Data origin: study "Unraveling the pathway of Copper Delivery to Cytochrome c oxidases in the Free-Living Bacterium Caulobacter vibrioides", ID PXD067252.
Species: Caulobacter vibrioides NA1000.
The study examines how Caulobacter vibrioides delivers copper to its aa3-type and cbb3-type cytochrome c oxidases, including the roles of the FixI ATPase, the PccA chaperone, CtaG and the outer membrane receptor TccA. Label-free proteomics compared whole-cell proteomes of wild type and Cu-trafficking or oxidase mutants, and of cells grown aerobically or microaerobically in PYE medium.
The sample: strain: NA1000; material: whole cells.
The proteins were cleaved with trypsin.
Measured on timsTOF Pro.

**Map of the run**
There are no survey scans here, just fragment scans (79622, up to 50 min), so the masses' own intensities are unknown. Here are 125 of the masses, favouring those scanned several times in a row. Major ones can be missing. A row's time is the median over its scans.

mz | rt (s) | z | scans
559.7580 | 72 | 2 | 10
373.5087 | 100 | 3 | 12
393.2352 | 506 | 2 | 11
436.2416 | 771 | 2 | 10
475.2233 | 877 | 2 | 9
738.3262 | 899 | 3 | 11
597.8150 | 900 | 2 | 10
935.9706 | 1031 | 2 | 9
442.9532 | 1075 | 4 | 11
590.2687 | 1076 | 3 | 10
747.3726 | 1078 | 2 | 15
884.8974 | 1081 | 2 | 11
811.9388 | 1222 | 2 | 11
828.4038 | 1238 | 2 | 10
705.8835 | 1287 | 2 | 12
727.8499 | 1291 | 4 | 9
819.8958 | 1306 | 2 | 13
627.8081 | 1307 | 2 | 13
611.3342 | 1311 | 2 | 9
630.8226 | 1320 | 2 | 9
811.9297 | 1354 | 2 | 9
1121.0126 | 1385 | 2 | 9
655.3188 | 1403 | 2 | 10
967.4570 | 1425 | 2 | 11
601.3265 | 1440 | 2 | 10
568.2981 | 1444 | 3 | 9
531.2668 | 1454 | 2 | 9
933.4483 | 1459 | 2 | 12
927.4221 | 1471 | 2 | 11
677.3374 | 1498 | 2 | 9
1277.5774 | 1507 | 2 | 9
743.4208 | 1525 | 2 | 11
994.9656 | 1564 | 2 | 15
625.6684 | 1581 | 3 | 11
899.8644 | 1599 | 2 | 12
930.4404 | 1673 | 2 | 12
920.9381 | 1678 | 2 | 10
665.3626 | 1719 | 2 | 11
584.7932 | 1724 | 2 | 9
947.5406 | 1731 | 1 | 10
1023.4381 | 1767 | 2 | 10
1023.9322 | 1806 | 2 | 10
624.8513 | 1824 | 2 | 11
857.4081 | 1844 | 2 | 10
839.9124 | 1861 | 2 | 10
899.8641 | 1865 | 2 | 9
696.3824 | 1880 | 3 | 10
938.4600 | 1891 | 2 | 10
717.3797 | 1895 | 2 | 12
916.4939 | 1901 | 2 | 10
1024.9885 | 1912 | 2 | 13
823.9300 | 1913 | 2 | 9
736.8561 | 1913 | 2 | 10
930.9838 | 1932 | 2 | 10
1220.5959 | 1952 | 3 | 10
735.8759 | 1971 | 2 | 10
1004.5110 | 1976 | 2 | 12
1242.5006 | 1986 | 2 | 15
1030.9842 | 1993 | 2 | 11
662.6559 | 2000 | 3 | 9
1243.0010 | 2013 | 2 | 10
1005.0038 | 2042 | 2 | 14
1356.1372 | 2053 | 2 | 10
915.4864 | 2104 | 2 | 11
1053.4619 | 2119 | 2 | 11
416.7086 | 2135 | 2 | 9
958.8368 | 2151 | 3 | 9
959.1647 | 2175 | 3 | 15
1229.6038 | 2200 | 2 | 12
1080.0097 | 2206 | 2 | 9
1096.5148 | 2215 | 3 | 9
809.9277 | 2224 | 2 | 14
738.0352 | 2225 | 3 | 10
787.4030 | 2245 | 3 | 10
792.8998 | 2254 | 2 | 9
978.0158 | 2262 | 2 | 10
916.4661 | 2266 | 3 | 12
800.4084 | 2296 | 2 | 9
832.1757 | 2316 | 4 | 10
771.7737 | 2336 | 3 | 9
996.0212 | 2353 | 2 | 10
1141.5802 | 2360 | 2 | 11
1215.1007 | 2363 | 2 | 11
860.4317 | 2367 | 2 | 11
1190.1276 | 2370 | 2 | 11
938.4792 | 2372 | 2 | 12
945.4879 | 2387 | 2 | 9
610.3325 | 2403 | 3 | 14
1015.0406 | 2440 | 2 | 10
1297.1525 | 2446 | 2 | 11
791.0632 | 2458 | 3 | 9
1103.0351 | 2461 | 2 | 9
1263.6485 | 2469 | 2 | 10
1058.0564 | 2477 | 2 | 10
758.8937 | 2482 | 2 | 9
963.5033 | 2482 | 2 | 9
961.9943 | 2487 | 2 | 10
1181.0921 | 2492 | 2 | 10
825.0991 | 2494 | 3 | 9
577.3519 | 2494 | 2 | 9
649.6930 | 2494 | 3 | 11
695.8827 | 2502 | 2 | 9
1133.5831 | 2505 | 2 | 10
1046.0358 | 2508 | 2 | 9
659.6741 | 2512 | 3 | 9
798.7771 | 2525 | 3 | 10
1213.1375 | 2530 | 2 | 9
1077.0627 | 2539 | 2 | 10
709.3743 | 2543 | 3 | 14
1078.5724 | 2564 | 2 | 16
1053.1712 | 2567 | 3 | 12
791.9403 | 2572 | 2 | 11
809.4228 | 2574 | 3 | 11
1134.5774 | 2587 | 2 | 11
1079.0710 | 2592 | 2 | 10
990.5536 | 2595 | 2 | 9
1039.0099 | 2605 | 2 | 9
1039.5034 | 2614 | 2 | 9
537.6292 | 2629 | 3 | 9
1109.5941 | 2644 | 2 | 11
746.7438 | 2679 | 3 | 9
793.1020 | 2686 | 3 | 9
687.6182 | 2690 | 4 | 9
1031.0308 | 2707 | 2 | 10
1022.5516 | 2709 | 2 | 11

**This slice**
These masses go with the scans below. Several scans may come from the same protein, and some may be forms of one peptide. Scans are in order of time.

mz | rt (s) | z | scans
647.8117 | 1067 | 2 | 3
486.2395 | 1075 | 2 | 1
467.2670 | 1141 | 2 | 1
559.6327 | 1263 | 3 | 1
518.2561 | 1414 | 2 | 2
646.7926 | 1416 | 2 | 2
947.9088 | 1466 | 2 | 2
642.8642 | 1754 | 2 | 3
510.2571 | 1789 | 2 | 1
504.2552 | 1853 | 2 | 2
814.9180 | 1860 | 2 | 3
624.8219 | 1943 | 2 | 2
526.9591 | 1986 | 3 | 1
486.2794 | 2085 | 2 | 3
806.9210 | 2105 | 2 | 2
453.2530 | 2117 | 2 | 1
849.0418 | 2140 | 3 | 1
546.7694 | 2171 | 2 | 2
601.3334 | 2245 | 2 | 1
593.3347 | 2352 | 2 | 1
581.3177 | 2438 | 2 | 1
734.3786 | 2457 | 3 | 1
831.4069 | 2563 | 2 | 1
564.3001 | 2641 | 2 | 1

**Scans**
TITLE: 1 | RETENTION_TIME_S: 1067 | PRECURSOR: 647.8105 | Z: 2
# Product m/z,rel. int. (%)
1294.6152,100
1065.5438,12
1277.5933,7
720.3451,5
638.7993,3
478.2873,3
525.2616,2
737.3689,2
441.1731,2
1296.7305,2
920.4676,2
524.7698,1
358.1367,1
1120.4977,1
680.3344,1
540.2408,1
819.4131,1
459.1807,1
Candidate: NDQTVGSDFRR
Probability correct: 99%
From: Uncharacterized protein (CCNA_03557, A0A0H3CBW5)
Assigned peaks: 1294.6152 = prec | 1065.5438 = y9 | 720.3451 = y6-NH3 | 638.7993 = prec-H2O²⁺ | 478.2873 = y3 | 737.3689 = y6 | 441.1731 = b4-H2O | 920.4676 = y8-NH3 | 524.7698 = y9-NH3²⁺ | 358.1367 = b3 | 1120.4977 = b10 | 680.3344 = y5 | 540.2408 = b5-H2O | 819.4131 = y7-NH3 | 459.1807 = b4

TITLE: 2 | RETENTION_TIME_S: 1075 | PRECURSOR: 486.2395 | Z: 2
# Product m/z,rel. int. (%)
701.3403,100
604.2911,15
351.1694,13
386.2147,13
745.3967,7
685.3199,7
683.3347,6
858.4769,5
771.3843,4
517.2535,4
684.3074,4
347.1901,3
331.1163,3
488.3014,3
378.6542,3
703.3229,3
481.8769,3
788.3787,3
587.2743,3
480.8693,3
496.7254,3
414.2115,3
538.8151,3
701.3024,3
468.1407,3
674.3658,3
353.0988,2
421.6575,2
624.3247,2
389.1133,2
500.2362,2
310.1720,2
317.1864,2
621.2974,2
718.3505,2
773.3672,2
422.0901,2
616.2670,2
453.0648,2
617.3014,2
Candidate: AGAAPSMPNR
Probability correct: 90%
From: Ribokinase (rbsK, A0A0H3C8D6)
Assigned peaks: 701.3403 = y6 | 604.2911 = y5 | 351.1694 = y6²⁺ | 386.2147 = y3 | 683.3347 = y6-H2O | 517.2535 = y4 | 684.3074 = y6-NH3 | 500.2362 = y4-NH3

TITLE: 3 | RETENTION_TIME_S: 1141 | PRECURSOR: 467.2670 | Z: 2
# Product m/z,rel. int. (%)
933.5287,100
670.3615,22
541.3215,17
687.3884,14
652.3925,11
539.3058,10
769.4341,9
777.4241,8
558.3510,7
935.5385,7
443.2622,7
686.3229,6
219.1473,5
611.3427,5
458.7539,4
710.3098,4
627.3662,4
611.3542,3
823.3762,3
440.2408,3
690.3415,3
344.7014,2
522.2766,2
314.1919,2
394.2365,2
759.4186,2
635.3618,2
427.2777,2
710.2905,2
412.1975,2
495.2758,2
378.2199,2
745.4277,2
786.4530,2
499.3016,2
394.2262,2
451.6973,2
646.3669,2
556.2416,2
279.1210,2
Candidate: FVENLRR
Probability correct: 99%
From: ATP-dependent protease subunit (CCNA_02072, A0A0H3C846)
Assigned peaks: 933.5287 = prec | 670.3615 = y5-NH3 | 541.3215 = y4-NH3 | 687.3884 = y5 | 769.4341 = y6-NH3 | 558.3510 = y4 | 219.1473 = a2 | 458.7539 = prec-NH3²⁺ | 314.1919 = y2-NH3 | 759.4186 = b6 | 427.2777 = y3-NH3 | 786.4530 = y6

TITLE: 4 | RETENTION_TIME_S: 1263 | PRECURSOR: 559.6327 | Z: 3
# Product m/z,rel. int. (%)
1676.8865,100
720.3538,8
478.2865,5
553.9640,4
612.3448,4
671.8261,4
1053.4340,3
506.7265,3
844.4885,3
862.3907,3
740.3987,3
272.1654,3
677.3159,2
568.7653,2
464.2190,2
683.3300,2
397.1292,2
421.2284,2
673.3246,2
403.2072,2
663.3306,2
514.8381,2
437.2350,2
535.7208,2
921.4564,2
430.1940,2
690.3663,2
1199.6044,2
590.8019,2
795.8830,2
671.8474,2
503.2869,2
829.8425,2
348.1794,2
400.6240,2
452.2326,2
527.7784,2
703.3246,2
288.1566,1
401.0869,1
Candidate: LIRNDQTVGSDFRR
Probability correct: 90%
From: Uncharacterized protein (CCNA_03557, A0A0H3CBW5)
Assigned peaks: 1676.8865 = prec | 478.2865 = y3 | 612.3448 = b5 | 740.3987 = b6 | 421.2284 = b7²⁺ | 1199.6044 = b11 | 288.1566 = y4-H2O²⁺

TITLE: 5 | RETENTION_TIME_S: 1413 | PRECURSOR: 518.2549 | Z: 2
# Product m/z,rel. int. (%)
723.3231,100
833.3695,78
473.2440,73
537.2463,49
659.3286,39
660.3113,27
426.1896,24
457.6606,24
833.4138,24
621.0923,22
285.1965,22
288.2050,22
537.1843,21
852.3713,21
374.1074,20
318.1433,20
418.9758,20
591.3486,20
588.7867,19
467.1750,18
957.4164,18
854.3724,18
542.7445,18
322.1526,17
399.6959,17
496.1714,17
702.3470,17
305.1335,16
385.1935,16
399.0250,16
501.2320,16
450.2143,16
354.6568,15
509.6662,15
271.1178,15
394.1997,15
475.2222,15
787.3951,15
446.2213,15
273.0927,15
Candidate: ALQWSQM[Oxidation]R
Probability correct: 99%
From: ATP-dependent protease subunit (CCNA_02072, A0A0H3C846)
Assigned peaks: 723.3231 = y5 | 833.3695 = y6-H2O | 473.2440 = y4-CH4SO | 537.2463 = y4 | 659.3286 = y5-CH4SO | 426.1896 = y6²⁺ | 285.1965 = a3 | 322.1526 = y2 | 305.1335 = y2-NH3 | 450.2143 = y3

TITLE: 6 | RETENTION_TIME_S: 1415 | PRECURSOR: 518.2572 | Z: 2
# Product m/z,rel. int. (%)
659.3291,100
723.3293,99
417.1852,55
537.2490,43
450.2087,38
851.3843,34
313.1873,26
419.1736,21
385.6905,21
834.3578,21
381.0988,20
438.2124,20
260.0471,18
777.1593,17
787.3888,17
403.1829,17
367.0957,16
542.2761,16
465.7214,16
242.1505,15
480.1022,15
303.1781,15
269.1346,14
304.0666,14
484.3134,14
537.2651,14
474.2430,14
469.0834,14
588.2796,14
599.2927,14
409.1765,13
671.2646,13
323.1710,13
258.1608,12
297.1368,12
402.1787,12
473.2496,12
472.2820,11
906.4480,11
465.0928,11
The same precursor as scan 5 and at about the same time. Recurring here: that scan's y3, y4 and y5.
Candidate: ALQWSQM[Oxidation]R
Probability correct: 99%
From: ATP-dependent protease subunit (CCNA_02072, A0A0H3C846)
Assigned peaks: 659.3291 = y5-CH4SO | 723.3293 = y5 | 417.1852 = y6-H2O²⁺ | 537.2490 = y4 | 450.2087 = y3 | 851.3843 = y6 | 313.1873 = b3 | 834.3578 = y6-NH3 | 787.3888 = y6-CH4SO | 402.1787 = internal-QWS | 473.2496 = y4-CH4SO

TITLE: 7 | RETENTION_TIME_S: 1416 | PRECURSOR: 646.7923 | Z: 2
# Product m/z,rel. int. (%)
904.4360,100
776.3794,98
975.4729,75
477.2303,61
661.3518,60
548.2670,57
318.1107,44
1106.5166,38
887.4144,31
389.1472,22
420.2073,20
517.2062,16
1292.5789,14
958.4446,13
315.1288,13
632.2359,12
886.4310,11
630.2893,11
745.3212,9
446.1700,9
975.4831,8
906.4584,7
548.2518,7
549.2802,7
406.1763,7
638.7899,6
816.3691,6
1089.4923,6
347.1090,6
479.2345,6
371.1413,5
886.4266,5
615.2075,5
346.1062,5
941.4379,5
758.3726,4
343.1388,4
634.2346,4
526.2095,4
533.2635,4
Candidate: ADMAQDLAGGSEK
Probability correct: 99%
From: NAD(+) diphosphatase (CCNA_00267, A0A0H3C5J2)
Assigned peaks: 904.4360 = y9 | 776.3794 = y8 | 975.4729 = y10 | 477.2303 = y5 | 661.3518 = y7 | 548.2670 = y6 | 318.1107 = b3 | 1106.5166 = y11 | 887.4144 = y9-NH3 | 389.1472 = b4 | 420.2073 = y4 | 517.2062 = b5 | 1292.5789 = prec | 958.4446 = y10-NH3 | 315.1288 = internal-AQD | 632.2359 = b6 | 745.3212 = b7 | 446.1700 = internal-DMAQ | 1089.4923 = y11-NH3 | 479.2345 = y10-H2O²⁺ | 371.1413 = b4-H2O | 886.4266 = y9-H2O | 615.2075 = b6-NH3 | 758.3726 = y8-H2O

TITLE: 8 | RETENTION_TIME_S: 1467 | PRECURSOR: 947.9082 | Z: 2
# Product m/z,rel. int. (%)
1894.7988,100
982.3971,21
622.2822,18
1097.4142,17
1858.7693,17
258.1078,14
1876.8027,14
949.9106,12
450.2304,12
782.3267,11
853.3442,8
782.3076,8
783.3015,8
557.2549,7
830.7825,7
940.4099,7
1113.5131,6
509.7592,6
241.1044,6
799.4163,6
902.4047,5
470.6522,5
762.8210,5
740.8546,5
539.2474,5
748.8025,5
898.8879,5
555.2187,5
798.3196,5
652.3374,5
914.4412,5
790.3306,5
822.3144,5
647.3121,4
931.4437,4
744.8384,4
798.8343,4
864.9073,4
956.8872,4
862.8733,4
Candidate: GLEQEQLDEAC[Carbamidomethyl]GDSSTR
Probability correct: 99%
From: Pentapeptide repeats containing protein (CCNA_01968, A0A0H3CAS8)
Assigned peaks: 1894.7988 = prec | 982.3971 = y9 | 622.2822 = y6 | 1097.4142 = y10 | 450.2304 = y4 | 853.3442 = y8 | 782.3076 = y7 | 557.2549 = b5 | 1113.5131 = b10 | 539.2474 = b5-H2O

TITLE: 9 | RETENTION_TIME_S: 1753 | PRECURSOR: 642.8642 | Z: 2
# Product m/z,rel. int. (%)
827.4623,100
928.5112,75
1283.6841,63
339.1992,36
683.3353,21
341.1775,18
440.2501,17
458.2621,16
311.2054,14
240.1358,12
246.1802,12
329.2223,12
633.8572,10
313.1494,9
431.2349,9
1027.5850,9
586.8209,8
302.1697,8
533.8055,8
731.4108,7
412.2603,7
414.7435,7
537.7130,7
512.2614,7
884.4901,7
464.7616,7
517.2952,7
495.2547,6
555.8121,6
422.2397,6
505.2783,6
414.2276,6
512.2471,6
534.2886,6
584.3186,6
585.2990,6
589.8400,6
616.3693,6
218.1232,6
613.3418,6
Candidate: unidentified

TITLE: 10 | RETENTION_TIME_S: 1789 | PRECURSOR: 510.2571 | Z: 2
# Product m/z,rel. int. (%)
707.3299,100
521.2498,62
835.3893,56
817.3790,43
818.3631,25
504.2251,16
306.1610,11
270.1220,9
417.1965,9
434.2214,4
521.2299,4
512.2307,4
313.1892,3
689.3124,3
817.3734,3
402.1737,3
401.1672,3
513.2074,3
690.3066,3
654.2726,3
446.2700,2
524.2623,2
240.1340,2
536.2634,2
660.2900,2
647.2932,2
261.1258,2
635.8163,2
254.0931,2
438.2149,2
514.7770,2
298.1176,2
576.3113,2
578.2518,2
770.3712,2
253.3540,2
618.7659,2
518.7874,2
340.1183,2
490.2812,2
Relative to scan 5, the neutral mass is about 16.00 Da lighter. Shifted by that mass: scan 5's y2 to 306.1610, y3 to 434.2214, y4 to 521.2498, y5 to 707.3299.
Candidate: ALQWSQMR
Probability correct: 99%
From: ATP-dependent protease subunit (CCNA_02072, A0A0H3C846)
Assigned peaks: 707.3299 = y5 | 521.2498 = y4 | 835.3893 = y6 | 817.3790 = y6-H2O | 818.3631 = y6-NH3 | 504.2251 = y4-NH3 | 306.1610 = y2 | 417.1965 = y3-NH3 | 434.2214 = y3 | 313.1892 = b3 | 689.3124 = y5-H2O | 690.3066 = y5-NH3 | 261.1258 = y4²⁺

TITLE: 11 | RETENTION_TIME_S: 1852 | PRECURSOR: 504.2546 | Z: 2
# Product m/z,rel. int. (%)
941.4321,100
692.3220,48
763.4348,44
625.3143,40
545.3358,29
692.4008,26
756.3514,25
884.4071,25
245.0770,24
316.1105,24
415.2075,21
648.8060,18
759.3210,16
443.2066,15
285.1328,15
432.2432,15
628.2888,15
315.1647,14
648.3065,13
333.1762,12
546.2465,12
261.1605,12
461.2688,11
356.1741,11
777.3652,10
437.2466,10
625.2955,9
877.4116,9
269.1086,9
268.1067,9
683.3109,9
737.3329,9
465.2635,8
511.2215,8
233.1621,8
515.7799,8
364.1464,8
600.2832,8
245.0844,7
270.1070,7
Candidate: DEAFLVEGK
Probability correct: 99%
From: Ribokinase (rbsK, A0A0H3C8D6)
Assigned peaks: 763.4348 = y7 | 545.3358 = y5 | 692.4008 = y6 | 245.0770 = b2 | 316.1105 = b3 | 432.2432 = y4 | 315.1647 = y3-H2O | 333.1762 = y3

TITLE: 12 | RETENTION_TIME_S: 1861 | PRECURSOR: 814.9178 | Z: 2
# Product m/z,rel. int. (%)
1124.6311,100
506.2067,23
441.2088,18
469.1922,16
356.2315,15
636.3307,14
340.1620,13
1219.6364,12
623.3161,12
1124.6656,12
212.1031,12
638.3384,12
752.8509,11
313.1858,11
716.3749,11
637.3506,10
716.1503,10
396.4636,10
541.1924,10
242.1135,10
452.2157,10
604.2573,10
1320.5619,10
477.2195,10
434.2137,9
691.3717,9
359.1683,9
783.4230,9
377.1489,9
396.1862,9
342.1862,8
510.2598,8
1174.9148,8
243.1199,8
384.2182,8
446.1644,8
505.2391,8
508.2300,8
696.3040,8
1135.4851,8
Candidate: GAAASM[Oxidation]PPADAGILATAK
Probability correct: 60%
Not ruled out: none of these (confidence 40%)
From: NAD(+) diphosphatase (CCNA_00267, A0A0H3C5J2), if the peptide is right
Assigned peaks: 1124.6311 = y12 | 441.2088 = b6-CH4SO | 636.3307 = y13²⁺ | 340.1620 = b5-H2O | 452.2157 = internal-PPADA | 377.1489 = internal-AASM[Oxidation]

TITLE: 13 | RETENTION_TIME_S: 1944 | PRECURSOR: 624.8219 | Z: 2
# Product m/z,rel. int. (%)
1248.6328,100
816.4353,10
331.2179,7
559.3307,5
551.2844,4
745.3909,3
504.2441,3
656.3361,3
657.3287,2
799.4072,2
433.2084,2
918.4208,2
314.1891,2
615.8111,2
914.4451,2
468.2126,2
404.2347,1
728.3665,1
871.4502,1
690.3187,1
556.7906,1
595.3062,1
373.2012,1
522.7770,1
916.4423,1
Candidate: FGLDAADLDRR
Probability correct: 99%
From: ATP-dependent protease subunit (CCNA_02072, A0A0H3C846)
Assigned peaks: 1248.6328 = prec | 816.4353 = y7 | 331.2179 = y2 | 559.3307 = y4 | 551.2844 = y10²⁺ | 745.3909 = y6 | 504.2441 = b5 | 656.3361 = y5-H2O | 657.3287 = y5-NH3 | 799.4072 = y7-NH3 | 433.2084 = b4 | 918.4208 = b9 | 314.1891 = y2-NH3 | 615.8111 = prec-H2O²⁺ | 914.4451 = y8-NH3 | 728.3665 = y6-NH3 | 690.3187 = b7 | 373.2012 = y6²⁺ | 522.7770 = y9²⁺

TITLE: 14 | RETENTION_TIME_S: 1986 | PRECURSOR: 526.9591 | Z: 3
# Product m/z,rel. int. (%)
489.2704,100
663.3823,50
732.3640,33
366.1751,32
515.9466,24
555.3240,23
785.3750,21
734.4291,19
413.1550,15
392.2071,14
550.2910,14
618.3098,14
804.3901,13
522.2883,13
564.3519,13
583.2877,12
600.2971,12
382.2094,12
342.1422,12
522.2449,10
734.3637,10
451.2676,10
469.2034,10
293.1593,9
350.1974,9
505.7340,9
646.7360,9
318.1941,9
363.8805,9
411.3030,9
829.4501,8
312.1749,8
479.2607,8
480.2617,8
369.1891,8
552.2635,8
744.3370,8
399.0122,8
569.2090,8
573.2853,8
Candidate: IHDLIALANEPSSAK
Probability correct: 90%
From: DUF2336 domain-containing protein (CC_2637, Q9A532)
Assigned peaks: 489.2704 = y5 | 663.3823 = b6 | 732.3640 = y7 | 366.1751 = b3 | 785.3750 = y8-H2O | 392.2071 = y4 | 618.3098 = y6 | 600.2971 = y6-H2O | 451.2676 = a4 | 479.2607 = b4

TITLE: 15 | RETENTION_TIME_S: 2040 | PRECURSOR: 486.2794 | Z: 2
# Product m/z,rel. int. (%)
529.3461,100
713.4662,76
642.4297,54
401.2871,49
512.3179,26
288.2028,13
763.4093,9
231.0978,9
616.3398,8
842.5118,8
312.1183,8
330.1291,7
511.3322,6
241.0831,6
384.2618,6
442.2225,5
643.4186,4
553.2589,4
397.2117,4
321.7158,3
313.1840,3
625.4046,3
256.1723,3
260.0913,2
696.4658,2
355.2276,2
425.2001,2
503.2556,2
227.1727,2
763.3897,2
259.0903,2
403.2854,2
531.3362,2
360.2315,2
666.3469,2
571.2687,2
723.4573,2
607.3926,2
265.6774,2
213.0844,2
Candidate: EEALQLIR
Probability correct: 99%
From: NAD(+) diphosphatase (CCNA_00267, A0A0H3C5J2)
Assigned peaks: 529.3461 = y4 | 713.4662 = y6 | 642.4297 = y5 | 401.2871 = y3 | 512.3179 = y4-NH3 | 288.2028 = y2 | 231.0978 = a2 | 842.5118 = y7 | 312.1183 = b3-H2O | 330.1291 = b3 | 511.3322 = y4-H2O | 241.0831 = b2-H2O | 384.2618 = y3-NH3 | 553.2589 = b5-H2O | 321.7158 = y5²⁺ | 313.1840 = internal-ALQ | 625.4046 = y5-NH3 | 425.2001 = b4-H2O | 259.0903 = b2 | 666.3469 = b6-H2O | 571.2687 = b5

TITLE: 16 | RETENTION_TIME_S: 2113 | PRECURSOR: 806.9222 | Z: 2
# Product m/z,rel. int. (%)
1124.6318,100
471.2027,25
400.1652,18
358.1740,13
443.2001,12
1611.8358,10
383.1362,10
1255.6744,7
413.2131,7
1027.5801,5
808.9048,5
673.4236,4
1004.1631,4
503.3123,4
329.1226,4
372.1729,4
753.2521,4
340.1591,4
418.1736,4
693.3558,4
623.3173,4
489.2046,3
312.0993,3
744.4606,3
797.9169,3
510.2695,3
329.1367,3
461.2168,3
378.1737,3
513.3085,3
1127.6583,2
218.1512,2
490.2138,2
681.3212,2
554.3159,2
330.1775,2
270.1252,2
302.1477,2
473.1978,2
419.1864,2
Candidate: GAAASMPPADAGILATAK
Probability correct: 90%
From: NAD(+) diphosphatase (CCNA_00267, A0A0H3C5J2)
Assigned peaks: 1124.6318 = y12 | 471.2027 = b6-H2O | 358.1740 = b5 | 1255.6744 = y13 | 1027.5801 = y11 | 673.4236 = y7 | 503.3123 = y5 | 340.1591 = b5-H2O | 744.4606 = y8 | 797.9169 = prec-H2O²⁺ | 218.1512 = y2 | 330.1775 = a5

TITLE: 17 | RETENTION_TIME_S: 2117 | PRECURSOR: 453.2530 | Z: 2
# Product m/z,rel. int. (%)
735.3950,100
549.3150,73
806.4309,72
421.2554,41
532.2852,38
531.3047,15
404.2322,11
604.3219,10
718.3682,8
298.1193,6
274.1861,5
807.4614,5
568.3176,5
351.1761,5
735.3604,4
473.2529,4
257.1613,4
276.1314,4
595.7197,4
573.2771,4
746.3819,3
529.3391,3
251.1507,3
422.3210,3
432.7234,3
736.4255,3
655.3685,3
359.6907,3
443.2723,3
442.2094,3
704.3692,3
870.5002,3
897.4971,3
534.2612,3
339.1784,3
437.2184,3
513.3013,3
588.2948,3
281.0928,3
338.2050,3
Candidate: VAWQFVR
Probability correct: 99%
From: ATP-dependent protease subunit (CCNA_02072, A0A0H3C846)
Assigned peaks: 735.3950 = y5 | 549.3150 = y4 | 806.4309 = y6 | 421.2554 = y3 | 532.2852 = y4-NH3 | 531.3047 = y4-H2O | 404.2322 = y3-NH3 | 718.3682 = y5-NH3 | 274.1861 = y2 | 257.1613 = y2-NH3 | 359.6907 = y5-NH3²⁺ | 339.1784 = b3-H2O

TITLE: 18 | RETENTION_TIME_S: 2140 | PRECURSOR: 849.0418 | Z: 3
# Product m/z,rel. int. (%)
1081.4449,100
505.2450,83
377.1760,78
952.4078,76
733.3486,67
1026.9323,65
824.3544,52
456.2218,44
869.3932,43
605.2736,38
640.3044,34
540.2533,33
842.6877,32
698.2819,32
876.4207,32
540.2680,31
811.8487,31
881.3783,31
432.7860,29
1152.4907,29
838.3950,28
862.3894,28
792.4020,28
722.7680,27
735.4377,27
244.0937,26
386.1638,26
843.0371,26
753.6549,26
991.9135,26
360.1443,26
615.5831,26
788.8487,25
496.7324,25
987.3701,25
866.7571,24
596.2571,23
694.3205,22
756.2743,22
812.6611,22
Candidate: DHVESQGAIAAAENAEEEMSVSDR
Probability correct: 90%
From: ATP-dependent protease subunit (CCNA_02072, A0A0H3C846)
Assigned peaks: 1081.4449 = y9 | 377.1760 = y3 | 952.4078 = y8 | 1026.9323 = b20-NH3²⁺ | 824.3544 = b8 | 640.3044 = b13²⁺ | 540.2533 = b11²⁺ | 698.2819 = y12²⁺ | 1152.4907 = y10 | 244.0937 = internal-EN | 386.1638 = internal-AAEN | 843.0371 = prec-H2O³⁺ | 991.9135 = b19²⁺ | 360.1443 = y3-NH3 | 788.8487 = b16-NH3²⁺ | 694.3205 = y6

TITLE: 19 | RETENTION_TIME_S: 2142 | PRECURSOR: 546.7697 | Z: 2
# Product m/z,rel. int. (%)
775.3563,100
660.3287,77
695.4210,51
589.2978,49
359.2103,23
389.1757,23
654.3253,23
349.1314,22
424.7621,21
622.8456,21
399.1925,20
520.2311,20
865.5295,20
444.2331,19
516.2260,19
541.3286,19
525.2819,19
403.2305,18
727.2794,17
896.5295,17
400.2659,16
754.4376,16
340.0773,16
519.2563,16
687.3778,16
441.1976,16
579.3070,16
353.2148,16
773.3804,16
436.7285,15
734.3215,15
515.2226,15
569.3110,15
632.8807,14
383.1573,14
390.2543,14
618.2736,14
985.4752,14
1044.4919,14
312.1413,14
Compared with scan 13, this peptide measures about 156.10 Da lighter. Shifted by that mass: that scan's y4 to 403.2305 (y3 here), y6 to 589.2978 (y5 here), y7 to 660.3287 (y6 here).
Candidate: FGLDAADLDR
Probability correct: 90%
From: ATP-dependent protease subunit (CCNA_02072, A0A0H3C846)
Assigned peaks: 775.3563 = y7 | 660.3287 = y6 | 589.2978 = y5 | 403.2305 = y3

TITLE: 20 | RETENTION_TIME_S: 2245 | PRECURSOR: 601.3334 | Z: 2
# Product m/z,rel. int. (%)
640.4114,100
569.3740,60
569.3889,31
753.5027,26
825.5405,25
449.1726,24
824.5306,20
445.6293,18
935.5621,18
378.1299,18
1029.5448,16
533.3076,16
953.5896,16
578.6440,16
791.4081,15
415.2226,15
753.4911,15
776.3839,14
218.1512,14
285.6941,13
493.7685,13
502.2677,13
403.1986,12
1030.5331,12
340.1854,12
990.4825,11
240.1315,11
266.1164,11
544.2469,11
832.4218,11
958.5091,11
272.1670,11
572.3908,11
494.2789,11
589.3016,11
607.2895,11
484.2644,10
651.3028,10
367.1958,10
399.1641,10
Candidate: M[Oxidation]TEALAPLLAR
Probability correct: 99%
From: ATP-dependent protease subunit (CCNA_02072, A0A0H3C846)
Assigned peaks: 640.4114 = y6 | 569.3740 = y5 | 753.5027 = y7 | 449.1726 = b4 | 824.5306 = y8 | 935.5621 = y9-H2O | 378.1299 = b3 | 953.5896 = y9 | 544.2469 = b5-H2O

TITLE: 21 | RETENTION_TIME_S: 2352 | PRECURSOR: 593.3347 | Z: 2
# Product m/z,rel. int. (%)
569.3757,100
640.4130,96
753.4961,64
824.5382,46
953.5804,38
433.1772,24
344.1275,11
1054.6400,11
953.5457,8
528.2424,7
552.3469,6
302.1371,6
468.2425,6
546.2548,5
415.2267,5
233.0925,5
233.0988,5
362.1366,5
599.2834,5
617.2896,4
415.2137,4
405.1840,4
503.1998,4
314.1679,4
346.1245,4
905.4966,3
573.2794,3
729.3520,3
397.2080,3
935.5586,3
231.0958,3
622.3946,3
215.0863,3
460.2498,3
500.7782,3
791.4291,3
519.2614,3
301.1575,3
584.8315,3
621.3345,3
Relative to scan 20, the neutral mass is about 16.00 Da lighter. Shared peaks include that scan's y5, y6, y7, y8 and y9. Moved by the same mass: scan 20's b3 to 362.1366, b4 to 433.1772.
Candidate: MTEALAPLLAR
Probability correct: 99%
From: ATP-dependent protease subunit (CCNA_02072, A0A0H3C846)
Assigned peaks: 569.3757 = y5 | 640.4130 = y6 | 753.4961 = y7 | 824.5382 = y8 | 953.5804 = y9 | 433.1772 = b4 | 344.1275 = b3-H2O | 1054.6400 = y10 | 528.2424 = b5-H2O | 552.3469 = y5-NH3 | 546.2548 = b5 | 233.0925 = b2 | 362.1366 = b3 | 599.2834 = b6-H2O | 617.2896 = b6 | 314.1679 = internal-EAL | 935.5586 = y9-H2O | 231.0958 = internal-TE | 215.0863 = b2-H2O | 584.8315 = prec-NH3²⁺

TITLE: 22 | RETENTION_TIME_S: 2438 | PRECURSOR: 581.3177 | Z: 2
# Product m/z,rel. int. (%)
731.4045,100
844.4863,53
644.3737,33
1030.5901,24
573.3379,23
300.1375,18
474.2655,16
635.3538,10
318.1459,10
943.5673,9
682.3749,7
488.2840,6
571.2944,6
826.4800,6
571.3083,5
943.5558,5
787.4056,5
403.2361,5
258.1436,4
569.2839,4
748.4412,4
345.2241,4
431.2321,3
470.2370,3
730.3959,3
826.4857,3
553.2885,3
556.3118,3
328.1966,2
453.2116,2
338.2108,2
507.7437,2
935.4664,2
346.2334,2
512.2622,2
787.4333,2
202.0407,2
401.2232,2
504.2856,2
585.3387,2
Candidate: no reliable match

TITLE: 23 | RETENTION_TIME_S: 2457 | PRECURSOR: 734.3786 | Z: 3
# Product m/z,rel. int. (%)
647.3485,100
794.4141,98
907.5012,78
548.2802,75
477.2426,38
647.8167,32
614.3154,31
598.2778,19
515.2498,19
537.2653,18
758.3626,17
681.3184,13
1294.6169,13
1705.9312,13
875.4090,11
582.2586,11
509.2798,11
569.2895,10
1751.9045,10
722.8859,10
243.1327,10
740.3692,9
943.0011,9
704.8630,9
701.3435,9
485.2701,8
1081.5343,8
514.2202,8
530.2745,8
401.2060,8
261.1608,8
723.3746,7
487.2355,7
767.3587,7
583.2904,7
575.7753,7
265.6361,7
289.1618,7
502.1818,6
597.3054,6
Candidate: SALEGGVSGPPENVLFVATSNR
Probability correct: 99%
From: ATP-dependent protease subunit (CCNA_02072, A0A0H3C846)
Assigned peaks: 647.3485 = y6 | 794.4141 = y7 | 907.5012 = y8 | 548.2802 = y5 | 477.2426 = y4 | 614.3154 = b7 | 515.2498 = b6 | 537.2653 = internal-PPENV | 758.3626 = b9 | 1294.6169 = b14 | 243.1327 = internal-LE | 740.3692 = b9-H2O | 701.3435 = b8 | 1081.5343 = b12 | 530.2745 = y5-H2O | 401.2060 = b4 | 261.1608 = internal-LF | 265.6361 = y5-H2O²⁺ | 289.1618 = y2

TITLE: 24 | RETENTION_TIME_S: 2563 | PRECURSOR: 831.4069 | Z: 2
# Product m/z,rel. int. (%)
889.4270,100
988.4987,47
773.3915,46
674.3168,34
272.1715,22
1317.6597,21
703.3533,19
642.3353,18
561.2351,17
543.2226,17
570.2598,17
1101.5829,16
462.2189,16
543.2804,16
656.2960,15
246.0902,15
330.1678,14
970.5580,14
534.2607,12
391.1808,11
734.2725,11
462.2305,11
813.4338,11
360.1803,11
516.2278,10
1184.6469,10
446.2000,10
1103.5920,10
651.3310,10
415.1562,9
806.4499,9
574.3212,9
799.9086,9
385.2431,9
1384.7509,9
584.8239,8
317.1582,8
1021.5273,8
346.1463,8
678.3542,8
Candidate: unassigned

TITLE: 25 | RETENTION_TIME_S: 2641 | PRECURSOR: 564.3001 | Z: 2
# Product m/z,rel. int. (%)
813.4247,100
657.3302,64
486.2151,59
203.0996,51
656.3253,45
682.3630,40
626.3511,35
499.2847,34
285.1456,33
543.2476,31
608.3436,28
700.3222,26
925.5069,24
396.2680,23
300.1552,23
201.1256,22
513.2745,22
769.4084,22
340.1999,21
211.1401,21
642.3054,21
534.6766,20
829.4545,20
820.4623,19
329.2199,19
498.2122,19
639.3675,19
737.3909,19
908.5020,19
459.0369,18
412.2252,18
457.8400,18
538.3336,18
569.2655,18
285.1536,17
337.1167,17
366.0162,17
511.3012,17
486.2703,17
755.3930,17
Candidate: DLAGELGVGLPS
Probability correct: 90%
From: ATP-dependent protease subunit (CCNA_02072, A0A0H3C846)
Assigned peaks: 486.2151 = b5 | 203.0996 = y2 | 656.3253 = b7 | 925.5069 = b10 | 300.1552 = b3 | 201.1256 = a2 | 737.3909 = b8-H2O | 755.3930 = b8

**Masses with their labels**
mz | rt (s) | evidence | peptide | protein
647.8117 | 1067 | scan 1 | NDQTVGSDFRR | Uncharacterized protein (A0A0H3CBW5)
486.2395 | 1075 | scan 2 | AGAAPSMPNR | rbsK
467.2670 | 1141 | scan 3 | FVENLRR | ATP-dependent protease subunit (A0A0H3C846)
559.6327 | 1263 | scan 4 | LIRNDQTVGSDFRR | Uncharacterized protein (A0A0H3CBW5)
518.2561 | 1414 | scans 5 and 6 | ALQWSQM[Oxidation]R | ATP-dependent protease subunit (A0A0H3C846)
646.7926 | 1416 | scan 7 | ADMAQDLAGGSEK | NAD(+) diphosphatase (A0A0H3C5J2)
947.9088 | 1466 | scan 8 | GLEQEQLDEAC[Carbamidomethyl]GDSSTR | Pentapeptide repeats containing protein (A0A0H3CAS8)
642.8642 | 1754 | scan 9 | unknown | -
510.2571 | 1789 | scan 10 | ALQWSQMR | ATP-dependent protease subunit (A0A0H3C846)
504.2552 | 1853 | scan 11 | DEAFLVEGK | rbsK
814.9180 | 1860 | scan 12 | GAAASM[Oxidation]PPADAGILATAK (uncertain) | NAD(+) diphosphatase (A0A0H3C5J2), if the peptide is right
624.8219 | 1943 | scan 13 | FGLDAADLDRR | ATP-dependent protease subunit (A0A0H3C846)
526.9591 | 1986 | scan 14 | IHDLIALANEPSSAK | DUF2336 domain-containing protein (Q9A532)
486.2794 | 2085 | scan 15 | EEALQLIR | NAD(+) diphosphatase (A0A0H3C5J2)
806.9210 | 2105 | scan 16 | GAAASMPPADAGILATAK | NAD(+) diphosphatase (A0A0H3C5J2)
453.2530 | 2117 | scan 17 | VAWQFVR | ATP-dependent protease subunit (A0A0H3C846)
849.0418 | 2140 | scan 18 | DHVESQGAIAAAENAEEEMSVSDR | ATP-dependent protease subunit (A0A0H3C846)
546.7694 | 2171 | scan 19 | FGLDAADLDR | ATP-dependent protease subunit (A0A0H3C846)
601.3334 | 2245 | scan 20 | M[Oxidation]TEALAPLLAR | ATP-dependent protease subunit (A0A0H3C846)
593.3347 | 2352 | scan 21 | MTEALAPLLAR | ATP-dependent protease subunit (A0A0H3C846)
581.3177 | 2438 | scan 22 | unknown | -
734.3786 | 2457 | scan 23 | SALEGGVSGPPENVLFVATSNR | ATP-dependent protease subunit (A0A0H3C846)
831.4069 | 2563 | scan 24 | unknown | -
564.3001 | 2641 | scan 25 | DLAGELGVGLPS | ATP-dependent protease subunit (A0A0H3C846)

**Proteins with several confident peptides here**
- Scans 1 and 4: 2 peptides of Uncharacterized protein (CCNA_03557, A0A0H3CBW5). These scans cover residues 183-196 of its 241 residues.
- Scans 2 and 11: 2 peptides of Ribokinase (rbsK, A0A0H3C8D6). These scans cover residues 231-239 and 285-294 of its 303 residues.
- Scans 3, 5, 6, 10, 13, 17, 18, 19, 20, 21, 23 and 25: 9 peptides of ATP-dependent protease subunit (CCNA_02072, A0A0H3C846). These scans cover residues 1-11, 67-73, 159-180, 187-210, 236-254 and 261-279 of its 279 residues.
- Scans 7, 15 and 16: 3 peptides of NAD(+) diphosphatase (CCNA_00267, A0A0H3C5J2). These scans cover residues 69-81, 120-137 and 280-287 of its 313 residues. Scan 12 may belong here too.